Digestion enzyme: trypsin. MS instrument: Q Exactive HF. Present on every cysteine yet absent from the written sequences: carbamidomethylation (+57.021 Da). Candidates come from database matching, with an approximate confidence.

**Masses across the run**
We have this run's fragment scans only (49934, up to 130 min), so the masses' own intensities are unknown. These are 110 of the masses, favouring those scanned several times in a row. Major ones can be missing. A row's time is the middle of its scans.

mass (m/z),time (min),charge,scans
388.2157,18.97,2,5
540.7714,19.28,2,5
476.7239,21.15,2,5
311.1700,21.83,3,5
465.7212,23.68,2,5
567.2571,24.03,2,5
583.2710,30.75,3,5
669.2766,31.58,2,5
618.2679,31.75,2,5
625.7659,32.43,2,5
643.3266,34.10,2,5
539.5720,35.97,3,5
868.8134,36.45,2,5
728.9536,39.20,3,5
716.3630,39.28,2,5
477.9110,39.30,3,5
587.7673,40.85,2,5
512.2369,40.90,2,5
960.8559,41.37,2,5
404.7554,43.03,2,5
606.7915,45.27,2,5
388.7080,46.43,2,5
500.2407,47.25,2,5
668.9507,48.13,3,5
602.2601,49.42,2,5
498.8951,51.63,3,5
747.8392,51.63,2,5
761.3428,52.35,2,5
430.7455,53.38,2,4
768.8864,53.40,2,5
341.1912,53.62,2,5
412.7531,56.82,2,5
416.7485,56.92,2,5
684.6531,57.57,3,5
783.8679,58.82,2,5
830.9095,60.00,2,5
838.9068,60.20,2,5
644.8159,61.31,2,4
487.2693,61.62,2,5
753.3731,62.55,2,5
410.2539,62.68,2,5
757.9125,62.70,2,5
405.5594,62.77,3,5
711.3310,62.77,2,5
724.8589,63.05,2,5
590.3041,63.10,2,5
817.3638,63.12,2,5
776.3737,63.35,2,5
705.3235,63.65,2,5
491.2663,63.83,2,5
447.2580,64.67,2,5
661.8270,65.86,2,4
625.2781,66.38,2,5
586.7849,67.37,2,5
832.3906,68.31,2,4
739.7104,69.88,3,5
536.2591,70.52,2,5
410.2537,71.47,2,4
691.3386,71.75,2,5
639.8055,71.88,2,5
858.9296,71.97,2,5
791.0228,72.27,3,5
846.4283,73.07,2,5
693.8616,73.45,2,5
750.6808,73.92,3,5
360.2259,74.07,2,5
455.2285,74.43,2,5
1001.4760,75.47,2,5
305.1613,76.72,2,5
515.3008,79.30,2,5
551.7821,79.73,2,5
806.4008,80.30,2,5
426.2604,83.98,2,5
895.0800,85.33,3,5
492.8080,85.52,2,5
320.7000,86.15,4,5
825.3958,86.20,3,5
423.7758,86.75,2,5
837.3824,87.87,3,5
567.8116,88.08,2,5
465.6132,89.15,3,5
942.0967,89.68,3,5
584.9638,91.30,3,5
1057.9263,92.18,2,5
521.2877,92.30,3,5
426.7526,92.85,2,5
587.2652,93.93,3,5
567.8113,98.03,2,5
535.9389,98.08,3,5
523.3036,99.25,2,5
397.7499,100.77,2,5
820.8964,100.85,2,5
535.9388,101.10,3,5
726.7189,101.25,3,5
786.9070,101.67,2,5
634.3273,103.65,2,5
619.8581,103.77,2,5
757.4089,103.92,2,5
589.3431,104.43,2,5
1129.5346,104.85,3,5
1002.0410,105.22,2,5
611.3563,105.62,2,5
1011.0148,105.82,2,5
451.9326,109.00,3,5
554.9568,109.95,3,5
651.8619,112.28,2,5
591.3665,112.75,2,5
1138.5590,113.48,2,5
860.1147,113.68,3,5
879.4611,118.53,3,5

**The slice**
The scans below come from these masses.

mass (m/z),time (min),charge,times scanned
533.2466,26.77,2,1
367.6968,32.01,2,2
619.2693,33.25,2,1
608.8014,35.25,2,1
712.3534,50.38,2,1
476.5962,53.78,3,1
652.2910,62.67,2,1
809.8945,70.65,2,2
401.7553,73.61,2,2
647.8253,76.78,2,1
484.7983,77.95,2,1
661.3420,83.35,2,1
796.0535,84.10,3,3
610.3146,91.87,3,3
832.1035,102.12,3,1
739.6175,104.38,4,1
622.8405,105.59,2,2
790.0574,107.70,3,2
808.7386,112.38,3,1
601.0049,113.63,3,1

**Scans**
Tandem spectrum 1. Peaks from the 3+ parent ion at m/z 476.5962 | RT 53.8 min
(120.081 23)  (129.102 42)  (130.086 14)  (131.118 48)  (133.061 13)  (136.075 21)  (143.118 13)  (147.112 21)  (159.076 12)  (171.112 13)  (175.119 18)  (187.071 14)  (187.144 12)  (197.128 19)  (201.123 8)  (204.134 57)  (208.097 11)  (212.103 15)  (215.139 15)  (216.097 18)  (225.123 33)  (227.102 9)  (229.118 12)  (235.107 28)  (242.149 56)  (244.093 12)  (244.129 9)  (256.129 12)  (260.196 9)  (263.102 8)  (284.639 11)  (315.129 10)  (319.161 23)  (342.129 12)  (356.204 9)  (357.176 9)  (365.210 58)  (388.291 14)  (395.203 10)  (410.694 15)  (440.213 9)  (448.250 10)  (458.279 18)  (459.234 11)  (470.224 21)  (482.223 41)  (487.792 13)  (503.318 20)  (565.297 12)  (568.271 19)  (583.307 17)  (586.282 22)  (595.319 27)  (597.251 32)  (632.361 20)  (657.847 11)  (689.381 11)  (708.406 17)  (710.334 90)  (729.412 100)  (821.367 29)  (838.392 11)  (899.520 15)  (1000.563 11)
Best hit: LGEQTGLPEDKLK
ID confidence: 0.99
Matched peaks: y1 at 147.112; y2 at 260.196; y3 at 388.291; y4 at 503.318; y5 at 632.361; y6 at 729.412; y6^2 at 365.210; y8 at 899.520; y9 at 1000.563; y12^2 at 657.847; b2 at 171.112; b6 at 586.282; y1-18 at 129.102; y1-17 at 130.086; y6-18^2 at 356.204; b6-18 at 568.271; a2 at 143.118; int. GEQ at 315.129; int. PED at 342.129; int. PEDK at 470.224; int. PEDKL at 583.307

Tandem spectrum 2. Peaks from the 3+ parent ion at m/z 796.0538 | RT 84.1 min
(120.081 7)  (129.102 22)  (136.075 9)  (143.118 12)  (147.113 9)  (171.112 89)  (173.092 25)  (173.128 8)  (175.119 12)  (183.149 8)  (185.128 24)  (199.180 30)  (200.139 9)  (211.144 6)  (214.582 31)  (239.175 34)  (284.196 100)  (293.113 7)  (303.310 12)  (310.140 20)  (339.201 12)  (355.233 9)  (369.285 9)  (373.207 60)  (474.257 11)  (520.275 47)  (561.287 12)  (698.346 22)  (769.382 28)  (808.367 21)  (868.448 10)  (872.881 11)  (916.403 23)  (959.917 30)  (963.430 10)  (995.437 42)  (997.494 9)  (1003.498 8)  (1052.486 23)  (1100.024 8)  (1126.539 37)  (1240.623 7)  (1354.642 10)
Best hit: VALIASSEGGM(ox)DIEEVAHSTPEK
ID confidence: 0.99
Matched peaks: y1 at 147.113; y3 at 373.207; y4 at 474.257; y5 at 561.287; y6 at 698.346; y7 at 769.382; y8 at 868.448; y9 at 997.494; y10 at 1126.539; y12 at 1354.642; y15^2 at 808.367; y16^2 at 872.881; y17^2 at 916.403; y18^2 at 959.917; y19^2 at 995.437; b2 at 171.112; b3 at 284.196; y1-18 at 129.102; a2 at 143.118; int. AL at 185.128

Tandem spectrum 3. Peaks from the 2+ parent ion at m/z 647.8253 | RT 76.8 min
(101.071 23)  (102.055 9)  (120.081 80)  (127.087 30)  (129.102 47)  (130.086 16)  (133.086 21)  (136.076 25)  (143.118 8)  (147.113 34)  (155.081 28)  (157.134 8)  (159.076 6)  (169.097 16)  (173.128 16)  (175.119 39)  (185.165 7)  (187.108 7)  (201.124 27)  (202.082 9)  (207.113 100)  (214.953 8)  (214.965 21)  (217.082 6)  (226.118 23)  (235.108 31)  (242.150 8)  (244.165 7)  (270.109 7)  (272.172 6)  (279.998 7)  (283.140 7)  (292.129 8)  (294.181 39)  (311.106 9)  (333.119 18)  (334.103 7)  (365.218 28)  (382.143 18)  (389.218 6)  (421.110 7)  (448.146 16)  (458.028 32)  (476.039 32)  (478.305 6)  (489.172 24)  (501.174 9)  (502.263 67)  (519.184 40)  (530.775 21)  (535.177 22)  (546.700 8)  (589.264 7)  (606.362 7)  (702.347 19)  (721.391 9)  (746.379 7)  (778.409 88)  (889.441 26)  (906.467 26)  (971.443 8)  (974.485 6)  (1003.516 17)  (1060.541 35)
Best hit: SFGPQGDQIAFK
ID confidence: 0.99
Matched peaks: y1 at 147.113; y2 at 294.181; y3 at 365.218; y4 at 478.305; y5 at 606.362; y6 at 721.391; y7 at 778.409; y8 at 906.467; y9 at 1003.516; y9^2 at 502.263; y10 at 1060.541; y10^2 at 530.775; b2 at 235.108; b3 at 292.129; y1-18 at 129.102; y1-17 at 130.086; y8-17 at 889.441; a2 at 207.113; int. GP-28 at 127.087; int. GP at 155.081; int. PQ at 226.118; int. QI at 242.150; int. GPQ at 283.140; imm(Q) at 101.071; imm(F) at 120.081

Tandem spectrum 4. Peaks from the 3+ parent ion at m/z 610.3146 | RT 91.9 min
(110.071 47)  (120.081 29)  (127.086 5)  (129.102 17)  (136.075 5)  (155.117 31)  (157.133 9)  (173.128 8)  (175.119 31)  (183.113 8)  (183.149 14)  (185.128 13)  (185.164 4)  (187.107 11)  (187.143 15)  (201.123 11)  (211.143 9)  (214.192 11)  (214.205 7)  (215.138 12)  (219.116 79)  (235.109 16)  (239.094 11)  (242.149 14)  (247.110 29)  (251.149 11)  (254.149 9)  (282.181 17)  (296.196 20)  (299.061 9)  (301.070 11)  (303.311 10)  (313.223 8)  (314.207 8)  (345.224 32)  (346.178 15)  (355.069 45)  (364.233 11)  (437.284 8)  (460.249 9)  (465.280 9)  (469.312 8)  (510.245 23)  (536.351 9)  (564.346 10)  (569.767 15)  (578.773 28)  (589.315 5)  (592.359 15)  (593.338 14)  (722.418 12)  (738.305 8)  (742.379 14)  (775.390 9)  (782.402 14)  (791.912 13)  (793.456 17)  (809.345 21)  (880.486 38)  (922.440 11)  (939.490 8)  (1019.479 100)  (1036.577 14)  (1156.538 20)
Best hit: M(ox)VVTLIHPIAM(diox)DDGLR
ID confidence: 0.90
Matched peaks: y1 at 175.119; y3 at 345.224; y4 at 460.249; y6 at 738.305; y7 at 809.345; y9 at 1019.479; y9^2 at 510.245; y10 at 1156.538; y10^2 at 578.773; y13^2 at 742.379; y14^2 at 791.912; b2 at 247.110; b3 at 346.178; y10-18^2 at 569.767; b2-64 at 183.113; b3-64 at 282.181; a2 at 219.116; int. IA-28 at 157.133; int. VT-28 at 173.128; int. PI-28 at 183.149; int. IA at 185.128; int. TL-28 at 187.143; int. VT at 201.123; int. PI at 211.143; int. TL at 215.138; int. IH at 251.149; int. VTL-18 at 296.196; int. VTL at 314.207; int. LIH at 364.233; int. TLIH at 465.280; imm(H) at 110.071

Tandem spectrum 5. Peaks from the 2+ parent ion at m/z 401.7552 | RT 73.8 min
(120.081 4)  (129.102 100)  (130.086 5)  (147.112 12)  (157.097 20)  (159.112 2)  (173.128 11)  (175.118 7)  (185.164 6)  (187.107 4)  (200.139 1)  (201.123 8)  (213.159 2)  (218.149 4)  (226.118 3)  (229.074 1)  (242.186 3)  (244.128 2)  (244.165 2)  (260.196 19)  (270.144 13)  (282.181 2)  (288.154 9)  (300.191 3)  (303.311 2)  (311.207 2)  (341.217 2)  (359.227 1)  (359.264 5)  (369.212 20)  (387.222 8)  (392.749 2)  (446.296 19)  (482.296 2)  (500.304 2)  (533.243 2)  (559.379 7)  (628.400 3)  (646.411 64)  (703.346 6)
Best hit: GVSLSVLK
ID confidence: 0.99
Matched peaks: y1 at 147.112; y2 at 260.196; y3 at 359.264; y4 at 446.296; y5 at 559.379; y6 at 646.411; b2 at 157.097; b3 at 244.128; y1-17 at 130.086; y2-18 at 242.186; y6-18 at 628.400; b3-18 at 226.118; a2 at 129.102; prec-18^2 at 392.749; int. VS-28 at 159.112; int. SL-28 at 173.128; int. VL-28 at 185.164; int. VS at 187.107; int. SL at 201.123; int. VL at 213.159; int. SLS-18 at 270.144; int. VSL-18 at 282.181; int. SLS at 288.154; int. VSL at 300.191; int. VSLS at 387.222

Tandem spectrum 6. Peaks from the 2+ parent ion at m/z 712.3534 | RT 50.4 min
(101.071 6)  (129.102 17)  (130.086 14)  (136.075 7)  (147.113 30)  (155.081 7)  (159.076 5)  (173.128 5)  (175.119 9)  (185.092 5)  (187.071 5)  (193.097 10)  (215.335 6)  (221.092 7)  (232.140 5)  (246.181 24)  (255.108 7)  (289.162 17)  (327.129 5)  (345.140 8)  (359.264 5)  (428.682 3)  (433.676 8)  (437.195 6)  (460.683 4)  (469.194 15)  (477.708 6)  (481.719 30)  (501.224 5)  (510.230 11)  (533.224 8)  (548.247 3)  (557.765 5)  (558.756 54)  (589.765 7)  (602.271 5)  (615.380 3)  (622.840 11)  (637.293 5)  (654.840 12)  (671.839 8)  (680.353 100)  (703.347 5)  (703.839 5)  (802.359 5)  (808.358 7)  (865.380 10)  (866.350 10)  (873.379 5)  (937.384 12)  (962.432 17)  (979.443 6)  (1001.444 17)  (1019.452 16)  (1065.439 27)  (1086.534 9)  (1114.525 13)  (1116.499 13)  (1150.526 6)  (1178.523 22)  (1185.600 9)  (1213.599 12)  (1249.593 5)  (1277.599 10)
Best hit: DRFENM(ox)GAQLVK
ID confidence: 0.99
Matched peaks: y1 at 147.113; y2 at 246.181; y3 at 359.264; y6 at 615.380; y11^2 at 654.840; b4 at 548.247; b7 at 866.350; b7^2 at 433.676; b8 at 937.384; b8^2 at 469.194; b9 at 1065.439; b9^2 at 533.224; b10 at 1178.523; b10^2 at 589.765; b11 at 1277.599; y1-18 at 129.102; y1-17 at 130.086; y11-64^2 at 622.840; b2-17 at 255.108; b8-64 at 873.379; b8-17^2 at 460.683; b9-64 at 1001.444; b10-64 at 1114.525; b11-64 at 1213.599; a10 at 1150.526; a11 at 1249.593; prec-64^2 at 680.353; prec-18^2 at 703.347; prec-17^2 at 703.839; imm(Q) at 101.071

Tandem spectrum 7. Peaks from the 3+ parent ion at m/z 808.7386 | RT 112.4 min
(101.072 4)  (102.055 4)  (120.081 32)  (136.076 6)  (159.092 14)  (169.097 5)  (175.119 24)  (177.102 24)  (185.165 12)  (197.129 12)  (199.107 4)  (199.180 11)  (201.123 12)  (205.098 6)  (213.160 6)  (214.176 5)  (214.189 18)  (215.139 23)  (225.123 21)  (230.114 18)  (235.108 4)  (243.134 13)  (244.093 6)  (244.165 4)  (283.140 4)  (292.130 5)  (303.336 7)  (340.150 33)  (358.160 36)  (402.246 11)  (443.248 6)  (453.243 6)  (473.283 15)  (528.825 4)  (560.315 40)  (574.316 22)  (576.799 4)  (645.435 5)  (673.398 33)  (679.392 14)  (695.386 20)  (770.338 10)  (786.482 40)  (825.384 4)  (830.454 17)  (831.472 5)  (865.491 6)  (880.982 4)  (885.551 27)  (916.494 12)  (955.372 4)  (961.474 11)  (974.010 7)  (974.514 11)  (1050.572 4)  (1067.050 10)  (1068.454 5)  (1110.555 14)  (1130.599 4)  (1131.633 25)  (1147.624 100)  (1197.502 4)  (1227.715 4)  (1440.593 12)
Best hit: unassigned

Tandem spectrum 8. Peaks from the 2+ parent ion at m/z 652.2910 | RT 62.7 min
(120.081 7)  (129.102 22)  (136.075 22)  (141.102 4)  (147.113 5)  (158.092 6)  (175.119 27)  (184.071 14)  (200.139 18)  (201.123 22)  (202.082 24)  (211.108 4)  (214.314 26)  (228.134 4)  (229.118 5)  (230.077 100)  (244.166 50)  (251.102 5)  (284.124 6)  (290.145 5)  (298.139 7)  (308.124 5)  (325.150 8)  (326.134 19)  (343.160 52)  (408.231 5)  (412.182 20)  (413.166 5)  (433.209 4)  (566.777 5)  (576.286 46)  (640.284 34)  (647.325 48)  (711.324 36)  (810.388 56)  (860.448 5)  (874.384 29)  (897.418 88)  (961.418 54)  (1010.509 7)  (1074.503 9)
Best hit: NDLSYAGNFM(ox)R
ID confidence: 0.99
Matched peaks: y1 at 175.119; y5 at 640.284; y6 at 711.324; y7 at 874.384; y8 at 961.418; y9 at 1074.503; b2 at 230.077; b3 at 343.160; y1-17 at 158.092; y5-64 at 576.286; y6-64 at 647.325; y7-64 at 810.388; y8-64 at 897.418; y9-64 at 1010.509; b3-18 at 325.150; b3-17 at 326.134; b4-18 at 412.182; b4-17 at 413.166; a2 at 202.082; int. LS at 201.123; int. DL at 229.118; int. SY at 251.102; imm(F) at 120.081; imm(Y) at 136.075

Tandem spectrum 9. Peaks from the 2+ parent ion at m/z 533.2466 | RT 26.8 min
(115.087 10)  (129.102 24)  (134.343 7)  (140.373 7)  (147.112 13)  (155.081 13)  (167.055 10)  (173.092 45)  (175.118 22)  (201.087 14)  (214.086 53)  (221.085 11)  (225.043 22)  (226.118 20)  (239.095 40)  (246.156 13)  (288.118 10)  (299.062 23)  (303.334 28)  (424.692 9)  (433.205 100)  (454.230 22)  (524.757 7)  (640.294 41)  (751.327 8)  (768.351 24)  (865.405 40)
Best hit: AEPQADGSYK
ID confidence: 0.99
Matched peaks: y1 at 147.112; y4 at 454.230; y6 at 640.294; y7 at 768.351; y8 at 865.405; y8^2 at 433.205; b2 at 201.087; y1-18 at 129.102; y7-17 at 751.327; y8-17^2 at 424.692; a2 at 173.092; int. PQ at 226.118

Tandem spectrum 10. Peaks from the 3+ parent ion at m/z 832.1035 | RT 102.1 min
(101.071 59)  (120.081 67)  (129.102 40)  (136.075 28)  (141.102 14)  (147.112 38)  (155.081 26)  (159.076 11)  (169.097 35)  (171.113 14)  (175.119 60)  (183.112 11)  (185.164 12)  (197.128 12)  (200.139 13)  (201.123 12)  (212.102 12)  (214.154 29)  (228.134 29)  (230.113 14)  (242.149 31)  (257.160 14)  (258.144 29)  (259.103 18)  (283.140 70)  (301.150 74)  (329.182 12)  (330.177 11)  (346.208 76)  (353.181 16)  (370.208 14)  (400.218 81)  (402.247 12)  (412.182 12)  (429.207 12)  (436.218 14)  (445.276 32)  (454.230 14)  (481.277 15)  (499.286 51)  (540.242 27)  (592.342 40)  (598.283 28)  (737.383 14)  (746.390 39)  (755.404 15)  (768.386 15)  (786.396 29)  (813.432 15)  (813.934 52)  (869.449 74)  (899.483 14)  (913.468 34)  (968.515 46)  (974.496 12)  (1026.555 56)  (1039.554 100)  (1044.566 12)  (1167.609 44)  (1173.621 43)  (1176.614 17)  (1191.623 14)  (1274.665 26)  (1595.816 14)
Best hit: ATQVVSEAIASGNVQAVNYFVAQK
ID confidence: 0.99
Matched peaks: y1 at 147.112; y3 at 346.208; y4 at 445.276; y5 at 592.342; y6 at 755.404; y7 at 869.449; y8 at 968.515; y9 at 1039.554; y10 at 1167.609; y15 at 1595.816; b3 at 301.150; b4 at 400.218; b5 at 499.286; b8 at 786.396; b9 at 899.483; y1-18 at 129.102; y2-18 at 257.160; y2-17 at 258.144; y3-17 at 329.182; b2-18 at 155.081; b3-18 at 283.140; b5-18 at 481.277; b8-18 at 768.386; int. AS at 159.076; int. AV at 171.113; int. QV-28 at 200.139; int. TQ-18 at 212.102; int. QV at 228.134; int. TQ at 230.113; int. SGN at 259.103; imm(Q) at 101.071; imm(F) at 120.081; imm(Y) at 136.075

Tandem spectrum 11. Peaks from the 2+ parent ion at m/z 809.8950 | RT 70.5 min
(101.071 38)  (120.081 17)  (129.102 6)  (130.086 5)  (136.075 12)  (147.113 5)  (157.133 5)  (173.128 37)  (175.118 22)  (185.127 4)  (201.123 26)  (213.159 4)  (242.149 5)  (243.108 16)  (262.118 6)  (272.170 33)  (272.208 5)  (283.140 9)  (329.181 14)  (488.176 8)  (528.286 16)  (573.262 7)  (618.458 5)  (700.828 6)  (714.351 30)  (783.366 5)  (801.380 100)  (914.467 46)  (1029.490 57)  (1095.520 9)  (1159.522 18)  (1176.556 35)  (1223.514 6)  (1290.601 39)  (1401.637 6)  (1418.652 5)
Best hit: SLQNFDISGEQQPR
ID confidence: 0.99
Matched peaks: y1 at 175.118; y2 at 272.170; y4 at 528.286; y6 at 714.351; y7 at 801.380; y8 at 914.467; y9 at 1029.490; y10 at 1176.556; y11 at 1290.601; y12 at 1418.652; b2 at 201.123; b3 at 329.181; y7-18 at 783.366; y10-17 at 1159.522; y12-17 at 1401.637; y12-18^2 at 700.828; b5-17 at 573.262; a2 at 173.128; int. LQ at 242.149; int. QN at 243.108; int. NF at 262.118; imm(Q) at 101.071; imm(F) at 120.081

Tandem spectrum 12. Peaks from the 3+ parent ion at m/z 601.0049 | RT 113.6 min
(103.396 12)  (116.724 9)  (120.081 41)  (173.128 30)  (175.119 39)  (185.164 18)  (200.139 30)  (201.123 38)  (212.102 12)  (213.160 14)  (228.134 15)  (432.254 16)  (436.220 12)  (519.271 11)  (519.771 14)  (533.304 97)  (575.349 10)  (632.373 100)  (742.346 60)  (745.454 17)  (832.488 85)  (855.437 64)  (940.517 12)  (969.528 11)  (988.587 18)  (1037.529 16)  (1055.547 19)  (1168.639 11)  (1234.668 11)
Best hit: NIDRNELISIVTSLGR with an M+1 precursor
ID confidence: 0.99
Matched peaks: y1 at 175.119; y4 at 432.254; y5 at 533.304; y6 at 632.373; y7 at 745.454; y8 at 832.488; b2 at 228.134; b6 at 742.346; b7 at 855.437; b9 at 1055.547; b10 at 1168.639; b9-18 at 1037.529; b9-18^2 at 519.271; a2 at 200.139; int. IS-28 at 173.128; int. IV-28 at 185.164; int. IS at 201.123; int. IV at 213.160; b9-18^2+i at 519.771

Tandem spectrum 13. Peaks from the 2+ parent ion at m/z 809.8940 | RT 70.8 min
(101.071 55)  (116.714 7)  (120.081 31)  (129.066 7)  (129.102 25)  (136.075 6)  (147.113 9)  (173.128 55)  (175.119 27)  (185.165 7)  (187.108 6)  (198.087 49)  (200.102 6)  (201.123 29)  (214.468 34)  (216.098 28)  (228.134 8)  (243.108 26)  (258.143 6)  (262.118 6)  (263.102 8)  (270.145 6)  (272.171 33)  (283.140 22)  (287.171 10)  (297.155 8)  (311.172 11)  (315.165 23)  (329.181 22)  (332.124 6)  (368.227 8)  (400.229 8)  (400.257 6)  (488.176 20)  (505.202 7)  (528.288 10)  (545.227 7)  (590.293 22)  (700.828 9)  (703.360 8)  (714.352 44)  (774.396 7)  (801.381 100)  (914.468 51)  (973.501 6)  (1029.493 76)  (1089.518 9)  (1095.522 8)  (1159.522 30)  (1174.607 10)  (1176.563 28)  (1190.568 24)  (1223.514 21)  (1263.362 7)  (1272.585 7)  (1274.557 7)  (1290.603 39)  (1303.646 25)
Same precursor as scan 11 and at about the same time. The peaks in common include that scan's y2, y4, y6, y7, y8, y9, y10 and y11.
Best hit: SLQNFDISGEQQPR
ID confidence: 0.99
Matched peaks: y1 at 175.119; y2 at 272.171; y3 at 400.229; y4 at 528.288; y6 at 714.352; y7 at 801.381; y8 at 914.468; y9 at 1029.493; y10 at 1176.563; y11 at 1290.603; b2 at 201.123; b3 at 329.181; b5 at 590.293; y11-18 at 1272.585; y12-18^2 at 700.828; b3-18 at 311.172; a2 at 173.128; int. QN at 243.108; int. ISG at 258.143; int. NF at 262.118; int. FD at 263.102; int. QNFD at 505.202; imm(Q) at 101.071; imm(F) at 120.081

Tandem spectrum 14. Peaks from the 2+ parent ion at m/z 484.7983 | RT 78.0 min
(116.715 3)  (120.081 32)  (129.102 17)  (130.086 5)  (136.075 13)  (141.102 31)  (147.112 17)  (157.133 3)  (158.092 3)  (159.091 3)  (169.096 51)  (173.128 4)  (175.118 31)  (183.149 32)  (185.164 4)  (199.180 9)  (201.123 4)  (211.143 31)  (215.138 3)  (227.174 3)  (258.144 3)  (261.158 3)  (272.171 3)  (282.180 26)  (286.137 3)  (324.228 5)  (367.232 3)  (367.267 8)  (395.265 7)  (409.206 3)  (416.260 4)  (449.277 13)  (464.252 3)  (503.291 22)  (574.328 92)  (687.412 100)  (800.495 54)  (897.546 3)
Best hit: APLLASLQR
ID confidence: 0.99
Matched peaks: y1 at 175.118; y3 at 416.260; y4 at 503.291; y5 at 574.328; y6 at 687.412; y7 at 800.495; y8 at 897.546; y8^2 at 449.277; b2 at 169.096; b3 at 282.180; b4 at 395.265; y1-17 at 158.092; a2 at 141.102; a4 at 367.267; int. SL-28 at 173.128; int. PL-28 at 183.149; int. LL-28 at 199.180; int. SL at 201.123; int. PL at 211.143; int. LL at 227.174; int. PLL at 324.228

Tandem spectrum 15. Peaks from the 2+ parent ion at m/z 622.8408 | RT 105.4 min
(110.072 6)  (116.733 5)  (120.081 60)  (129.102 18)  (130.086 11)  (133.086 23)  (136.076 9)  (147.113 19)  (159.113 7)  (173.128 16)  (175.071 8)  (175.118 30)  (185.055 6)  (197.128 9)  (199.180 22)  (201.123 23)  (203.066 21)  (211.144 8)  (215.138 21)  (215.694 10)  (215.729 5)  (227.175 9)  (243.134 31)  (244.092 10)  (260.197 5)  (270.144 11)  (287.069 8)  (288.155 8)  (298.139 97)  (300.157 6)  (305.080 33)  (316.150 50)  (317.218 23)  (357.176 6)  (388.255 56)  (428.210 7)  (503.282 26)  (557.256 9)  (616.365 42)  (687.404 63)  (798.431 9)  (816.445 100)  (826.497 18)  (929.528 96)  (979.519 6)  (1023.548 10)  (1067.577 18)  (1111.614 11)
Best hit: DSILEAIDAGIK
ID confidence: 0.99
Matched peaks: y1 at 147.113; y2 at 260.197; y3 at 317.218; y4 at 388.255; y5 at 503.282; y6 at 616.365; y7 at 687.404; y8 at 816.445; y9 at 929.528; b2 at 203.066; b3 at 316.150; y1-18 at 129.102; y1-17 at 130.086; y8-18 at 798.431; b2-18 at 185.055; b3-18 at 298.139; a2 at 175.071; a3 at 288.155; int. SI-28 at 173.128; int. IL-28 at 199.180; int. SI at 201.123; int. LE-28 at 215.138; int. IL at 227.175; int. LE at 243.134; int. DAG at 244.092; int. AID at 300.157; int. IDAG at 357.176

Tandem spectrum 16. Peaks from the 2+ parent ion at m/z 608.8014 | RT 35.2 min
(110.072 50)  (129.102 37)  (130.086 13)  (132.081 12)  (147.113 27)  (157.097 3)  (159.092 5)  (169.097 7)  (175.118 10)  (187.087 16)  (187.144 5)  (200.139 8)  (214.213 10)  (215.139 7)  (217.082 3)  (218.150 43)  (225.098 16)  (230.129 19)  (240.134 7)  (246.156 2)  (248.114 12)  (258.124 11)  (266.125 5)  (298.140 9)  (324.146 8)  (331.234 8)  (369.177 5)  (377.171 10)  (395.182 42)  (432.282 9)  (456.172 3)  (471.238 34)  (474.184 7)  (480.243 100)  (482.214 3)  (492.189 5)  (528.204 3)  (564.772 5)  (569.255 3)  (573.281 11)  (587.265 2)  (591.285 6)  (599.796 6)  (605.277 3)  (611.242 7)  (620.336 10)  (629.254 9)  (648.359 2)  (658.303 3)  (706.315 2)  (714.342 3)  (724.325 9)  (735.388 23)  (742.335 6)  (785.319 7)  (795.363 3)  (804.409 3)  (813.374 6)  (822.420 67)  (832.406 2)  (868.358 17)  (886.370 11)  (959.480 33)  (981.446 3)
Best hit: AWHSSSETIAK
ID confidence: 0.99
Matched peaks: y1 at 147.113; y2 at 218.150; y3 at 331.234; y4 at 432.282; y6 at 648.359; y7 at 735.388; y8 at 822.420; y9 at 959.480; y9^2 at 480.243; y10^2 at 573.281; b2 at 258.124; b3 at 395.182; b4 at 482.214; b7 at 785.319; b8 at 886.370; y1-18 at 129.102; y1-17 at 130.086; y2-18 at 200.139; y8-18 at 804.409; y9-18^2 at 471.238; y10-17^2 at 564.772; b3-18 at 377.171; b8-18 at 868.358; b9-18 at 981.446; a2 at 230.129; prec-18^2 at 599.796; int. TI-28 at 187.144; int. TI at 215.139; int. SE at 217.082; int. HS at 225.098; int. WH at 324.146; imm(H) at 110.072; imm(W) at 159.092

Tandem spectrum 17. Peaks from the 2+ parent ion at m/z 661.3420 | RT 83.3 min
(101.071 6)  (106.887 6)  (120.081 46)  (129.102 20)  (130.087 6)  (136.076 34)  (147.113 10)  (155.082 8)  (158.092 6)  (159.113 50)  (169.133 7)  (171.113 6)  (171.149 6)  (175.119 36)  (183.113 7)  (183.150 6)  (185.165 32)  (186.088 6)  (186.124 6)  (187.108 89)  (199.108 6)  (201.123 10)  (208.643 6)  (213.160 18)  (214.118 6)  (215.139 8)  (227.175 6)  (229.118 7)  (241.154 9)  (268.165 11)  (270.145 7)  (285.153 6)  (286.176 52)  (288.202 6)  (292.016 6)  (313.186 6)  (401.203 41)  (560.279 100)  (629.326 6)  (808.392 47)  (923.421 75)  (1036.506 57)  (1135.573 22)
Best hit: SVVLDFTPGSSGR
ID confidence: 0.99
Matched peaks: y1 at 175.119; y6 at 560.279; y8 at 808.392; y9 at 923.421; y10 at 1036.506; y11 at 1135.573; b2 at 187.108; b3 at 286.176; y1-17 at 158.092; b3-18 at 268.165; a2 at 159.113; int. PG at 155.082; int. TP-28 at 171.113; int. VL-28 at 185.165; int. TP at 199.108; int. LD-28 at 201.123; int. VL at 213.160; int. LD at 229.118; imm(F) at 120.081

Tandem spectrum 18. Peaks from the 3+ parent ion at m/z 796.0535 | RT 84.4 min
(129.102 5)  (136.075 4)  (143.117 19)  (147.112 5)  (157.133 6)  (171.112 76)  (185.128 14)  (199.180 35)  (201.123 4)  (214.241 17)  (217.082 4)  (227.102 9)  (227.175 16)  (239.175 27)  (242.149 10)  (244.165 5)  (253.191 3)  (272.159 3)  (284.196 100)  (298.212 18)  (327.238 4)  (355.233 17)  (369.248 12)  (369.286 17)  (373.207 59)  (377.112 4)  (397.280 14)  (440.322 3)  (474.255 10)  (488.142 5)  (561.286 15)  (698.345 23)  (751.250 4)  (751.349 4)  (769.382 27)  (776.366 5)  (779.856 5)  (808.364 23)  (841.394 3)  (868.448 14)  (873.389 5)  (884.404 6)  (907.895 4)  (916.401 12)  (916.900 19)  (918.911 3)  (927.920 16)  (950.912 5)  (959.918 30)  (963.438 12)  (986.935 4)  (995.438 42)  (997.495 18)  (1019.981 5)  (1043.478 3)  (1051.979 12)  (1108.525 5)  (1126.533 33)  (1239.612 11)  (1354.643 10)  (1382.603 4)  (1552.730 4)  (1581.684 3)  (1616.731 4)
Same precursor as scan 2 and at about the same time. Shared peaks include that scan's y8, y9, y10, y12, y15^2, y17^2, y18^2 and y19^2.
Best hit: VALIASSEGGM(ox)DIEEVAHSTPEK
ID confidence: 0.99
Matched peaks: y1 at 147.112; y3 at 373.207; y4 at 474.255; y5 at 561.286; y6 at 698.345; y7 at 769.382; y8 at 868.448; y9 at 997.495; y10 at 1126.533; y11 at 1239.612; y12 at 1354.643; y13^2 at 751.349; y14^2 at 779.856; y15^2 at 808.364; y17^2 at 916.401; y18^2 at 959.918; y19^2 at 995.438; y20^2 at 1051.979; y21^2 at 1108.525; b2 at 171.112; b3 at 284.196; b4 at 397.280; y1-18 at 129.102; y15-64^2 at 776.366; y17-64^2 at 884.404; y17-17^2 at 907.895; y18-64^2 at 927.920; y18-18^2 at 950.912; y19-64^2 at 963.438; y20-64^2 at 1019.981; a2 at 143.117; a4 at 369.286; int. AL-28 at 157.133; int. AL at 185.128; int. LI-28 at 199.180; int. SE at 217.082; int. PE at 227.102; int. LI at 227.175; int. IAS at 272.159; int. ALI at 298.212; int. ALIA at 369.248; int. GGM(ox)D at 377.112; y17^2+i at 916.900

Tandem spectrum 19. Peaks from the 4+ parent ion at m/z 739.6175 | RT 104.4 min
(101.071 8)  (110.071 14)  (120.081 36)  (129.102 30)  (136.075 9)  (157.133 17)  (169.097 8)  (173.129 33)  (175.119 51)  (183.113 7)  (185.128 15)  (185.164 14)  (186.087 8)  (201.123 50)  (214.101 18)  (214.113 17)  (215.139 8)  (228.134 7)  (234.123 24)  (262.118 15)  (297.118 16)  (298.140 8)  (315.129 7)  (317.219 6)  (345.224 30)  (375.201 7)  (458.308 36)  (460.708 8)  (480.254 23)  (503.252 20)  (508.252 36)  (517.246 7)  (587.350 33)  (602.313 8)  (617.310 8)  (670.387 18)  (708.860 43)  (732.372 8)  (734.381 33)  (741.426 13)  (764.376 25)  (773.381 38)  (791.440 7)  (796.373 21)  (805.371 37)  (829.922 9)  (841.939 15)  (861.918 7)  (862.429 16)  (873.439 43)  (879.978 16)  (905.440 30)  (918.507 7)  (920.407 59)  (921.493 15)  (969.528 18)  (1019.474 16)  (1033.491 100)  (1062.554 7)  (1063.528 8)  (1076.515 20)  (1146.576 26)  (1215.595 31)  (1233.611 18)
Best hit: LADAHPAEDLLSLEGM(ox)DKDLAM(ox)ELAVR
ID confidence: 0.99
Matched peaks: y1 at 175.119; y3 at 345.224; y4 at 458.308; y5 at 587.350; y6 at 734.381; y8 at 918.507; y15^2 at 861.918; y16^2 at 905.440; y23^3 at 862.429; b2 at 185.128; b5 at 508.252; b9 at 920.407; b9^2 at 460.708; b10 at 1033.491; b10^2 at 517.246; b11 at 1146.576; b12 at 1233.611; b12^2 at 617.310; b19^2 at 1019.474; y6-64 at 670.387; y7-64 at 741.426; y14-18^2 at 796.373; y15-64^2 at 829.922; y16-64^2 at 873.439; b12-18 at 1215.595; a2 at 157.133; a5 at 480.254; int. PA at 169.097; int. LS-28 at 173.129; int. LS-18 at 183.113; int. LS at 201.123; int. PAE at 298.140; imm(H) at 110.071

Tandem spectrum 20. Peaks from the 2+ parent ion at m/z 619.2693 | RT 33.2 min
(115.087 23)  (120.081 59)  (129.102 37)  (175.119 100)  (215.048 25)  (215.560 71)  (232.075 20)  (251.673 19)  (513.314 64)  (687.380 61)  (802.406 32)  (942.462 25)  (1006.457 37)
Best hit: ACGM(ox)DSSPQLR
ID confidence: 0.99
Matched peaks: y1 at 175.119; y4 at 513.314; y6 at 687.380; y7 at 802.406; y9 at 1006.457; b2 at 232.075; y9-64 at 942.462

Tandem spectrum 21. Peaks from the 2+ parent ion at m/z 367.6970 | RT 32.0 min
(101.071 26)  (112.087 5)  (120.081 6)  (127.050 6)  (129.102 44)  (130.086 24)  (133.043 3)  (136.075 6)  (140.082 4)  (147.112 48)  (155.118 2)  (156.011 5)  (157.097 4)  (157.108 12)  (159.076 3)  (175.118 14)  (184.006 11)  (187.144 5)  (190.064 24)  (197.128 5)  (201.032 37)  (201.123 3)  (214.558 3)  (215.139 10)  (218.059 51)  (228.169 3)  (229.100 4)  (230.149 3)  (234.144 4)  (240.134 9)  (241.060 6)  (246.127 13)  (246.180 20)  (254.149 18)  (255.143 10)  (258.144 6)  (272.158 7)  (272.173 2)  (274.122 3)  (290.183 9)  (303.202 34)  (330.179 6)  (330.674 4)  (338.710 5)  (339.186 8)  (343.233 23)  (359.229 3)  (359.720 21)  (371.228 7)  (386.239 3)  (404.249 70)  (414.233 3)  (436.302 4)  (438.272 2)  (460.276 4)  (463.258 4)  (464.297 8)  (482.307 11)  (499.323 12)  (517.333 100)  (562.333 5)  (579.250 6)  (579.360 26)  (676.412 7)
Best hit: GCLTGVK
ID confidence: 0.99
Matched peaks: y1 at 147.112; y2 at 246.180; y3 at 303.202; y4 at 404.249; y5 at 517.333; y6^2 at 339.186; b2 at 218.059; y1-18 at 129.102; y1-17 at 130.086; y2-18 at 228.169; y4-18 at 386.239; y5-18 at 499.323; y6-18^2 at 330.179; y6-17^2 at 330.674; a2 at 190.064; int. GV at 157.097; int. TG at 159.076; int. LT-28 at 187.144; int. LT-18 at 197.128; int. LT at 215.139; int. TGV-18 at 240.134; int. CL-28 at 246.127; int. LTG-18 at 254.149; int. TGV at 258.144; int. LTG at 272.158; int. CL at 274.122; int. LTGV at 371.228; imm(C(cam)) at 133.043

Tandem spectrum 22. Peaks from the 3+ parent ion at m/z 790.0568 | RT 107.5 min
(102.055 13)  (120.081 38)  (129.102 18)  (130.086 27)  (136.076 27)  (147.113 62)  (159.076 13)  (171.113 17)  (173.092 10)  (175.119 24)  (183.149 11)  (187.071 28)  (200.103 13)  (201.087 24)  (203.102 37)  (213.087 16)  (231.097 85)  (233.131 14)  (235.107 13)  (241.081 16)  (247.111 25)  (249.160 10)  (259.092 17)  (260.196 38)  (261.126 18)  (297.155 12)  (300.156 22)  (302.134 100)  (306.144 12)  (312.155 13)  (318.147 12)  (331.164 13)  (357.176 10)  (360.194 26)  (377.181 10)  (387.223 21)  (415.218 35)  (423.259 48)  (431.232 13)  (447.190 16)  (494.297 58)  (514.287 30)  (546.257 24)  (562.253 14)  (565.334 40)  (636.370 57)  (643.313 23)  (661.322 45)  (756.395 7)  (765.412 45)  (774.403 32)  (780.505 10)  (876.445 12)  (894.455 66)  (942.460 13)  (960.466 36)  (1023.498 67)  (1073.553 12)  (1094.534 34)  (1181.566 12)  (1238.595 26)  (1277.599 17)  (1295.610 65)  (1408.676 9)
Best hit: TEAIVM(ox)IGEIGGSAEEEAAAYIK
ID confidence: 0.99
Matched peaks: y1 at 147.113; y2 at 260.196; y3 at 423.259; y4 at 494.297; y5 at 565.334; y6 at 636.370; y7 at 765.412; y8 at 894.455; y9 at 1023.498; y10 at 1094.534; y11 at 1181.566; y12 at 1238.595; y13 at 1295.610; b2 at 231.097; b3 at 302.134; b4 at 415.218; b5 at 514.287; b6 at 661.322; b7 at 774.403; b9 at 960.466; b10 at 1073.553; y1-18 at 129.102; y1-17 at 130.086; y8-18 at 876.445; y13-18 at 1277.599; b2-18 at 213.087; b6-18 at 643.313; b7-18 at 756.395; b9-18 at 942.460; a2 at 203.102; a4 at 387.223; int. SA at 159.076; int. IG at 171.113; int. EA-28 at 173.092; int. GE at 187.071; int. EA at 201.087; int. M(ox)I-28 at 233.131; int. AY at 235.107; int. EE-18 at 241.081; int. VM(ox) at 247.111; int. EE at 259.092; int. M(ox)I at 261.126; int. IGE at 300.156; int. AAY at 306.144; int. M(ox)IG at 318.147; int. GEIG at 357.176; int. IVM(ox) at 360.194; int. AAAY at 377.181; int. AIVM(ox) at 431.232; int. M(ox)IGE at 447.190; imm(E) at 102.055; imm(Y) at 136.076

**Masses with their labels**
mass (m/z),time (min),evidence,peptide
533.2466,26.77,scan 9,AEPQADGSYK
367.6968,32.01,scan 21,GCLTGVK
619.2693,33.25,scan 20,ACGM(ox)DSSPQLR
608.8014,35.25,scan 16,AWHSSSETIAK
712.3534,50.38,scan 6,DRFENM(ox)GAQLVK
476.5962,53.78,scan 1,LGEQTGLPEDKLK
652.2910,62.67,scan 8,NDLSYAGNFM(ox)R
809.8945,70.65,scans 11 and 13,SLQNFDISGEQQPR
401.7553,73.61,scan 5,GVSLSVLK
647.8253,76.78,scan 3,SFGPQGDQIAFK
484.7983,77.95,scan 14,APLLASLQR
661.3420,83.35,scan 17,SVVLDFTPGSSGR
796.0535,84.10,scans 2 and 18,VALIASSEGGM(ox)DIEEVAHSTPEK
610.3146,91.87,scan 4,M(ox)VVTLIHPIAM(diox)DDGLR
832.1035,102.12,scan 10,ATQVVSEAIASGNVQAVNYFVAQK
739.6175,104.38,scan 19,LADAHPAEDLLSLEGM(ox)DKDLAM(ox)ELAVR
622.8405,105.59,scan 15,DSILEAIDAGIK
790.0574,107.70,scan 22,TEAIVM(ox)IGEIGGSAEEEAAAYIK
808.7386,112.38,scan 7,unlabelled
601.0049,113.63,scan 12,NIDRNELISIVTSLGR with an M+1 precursor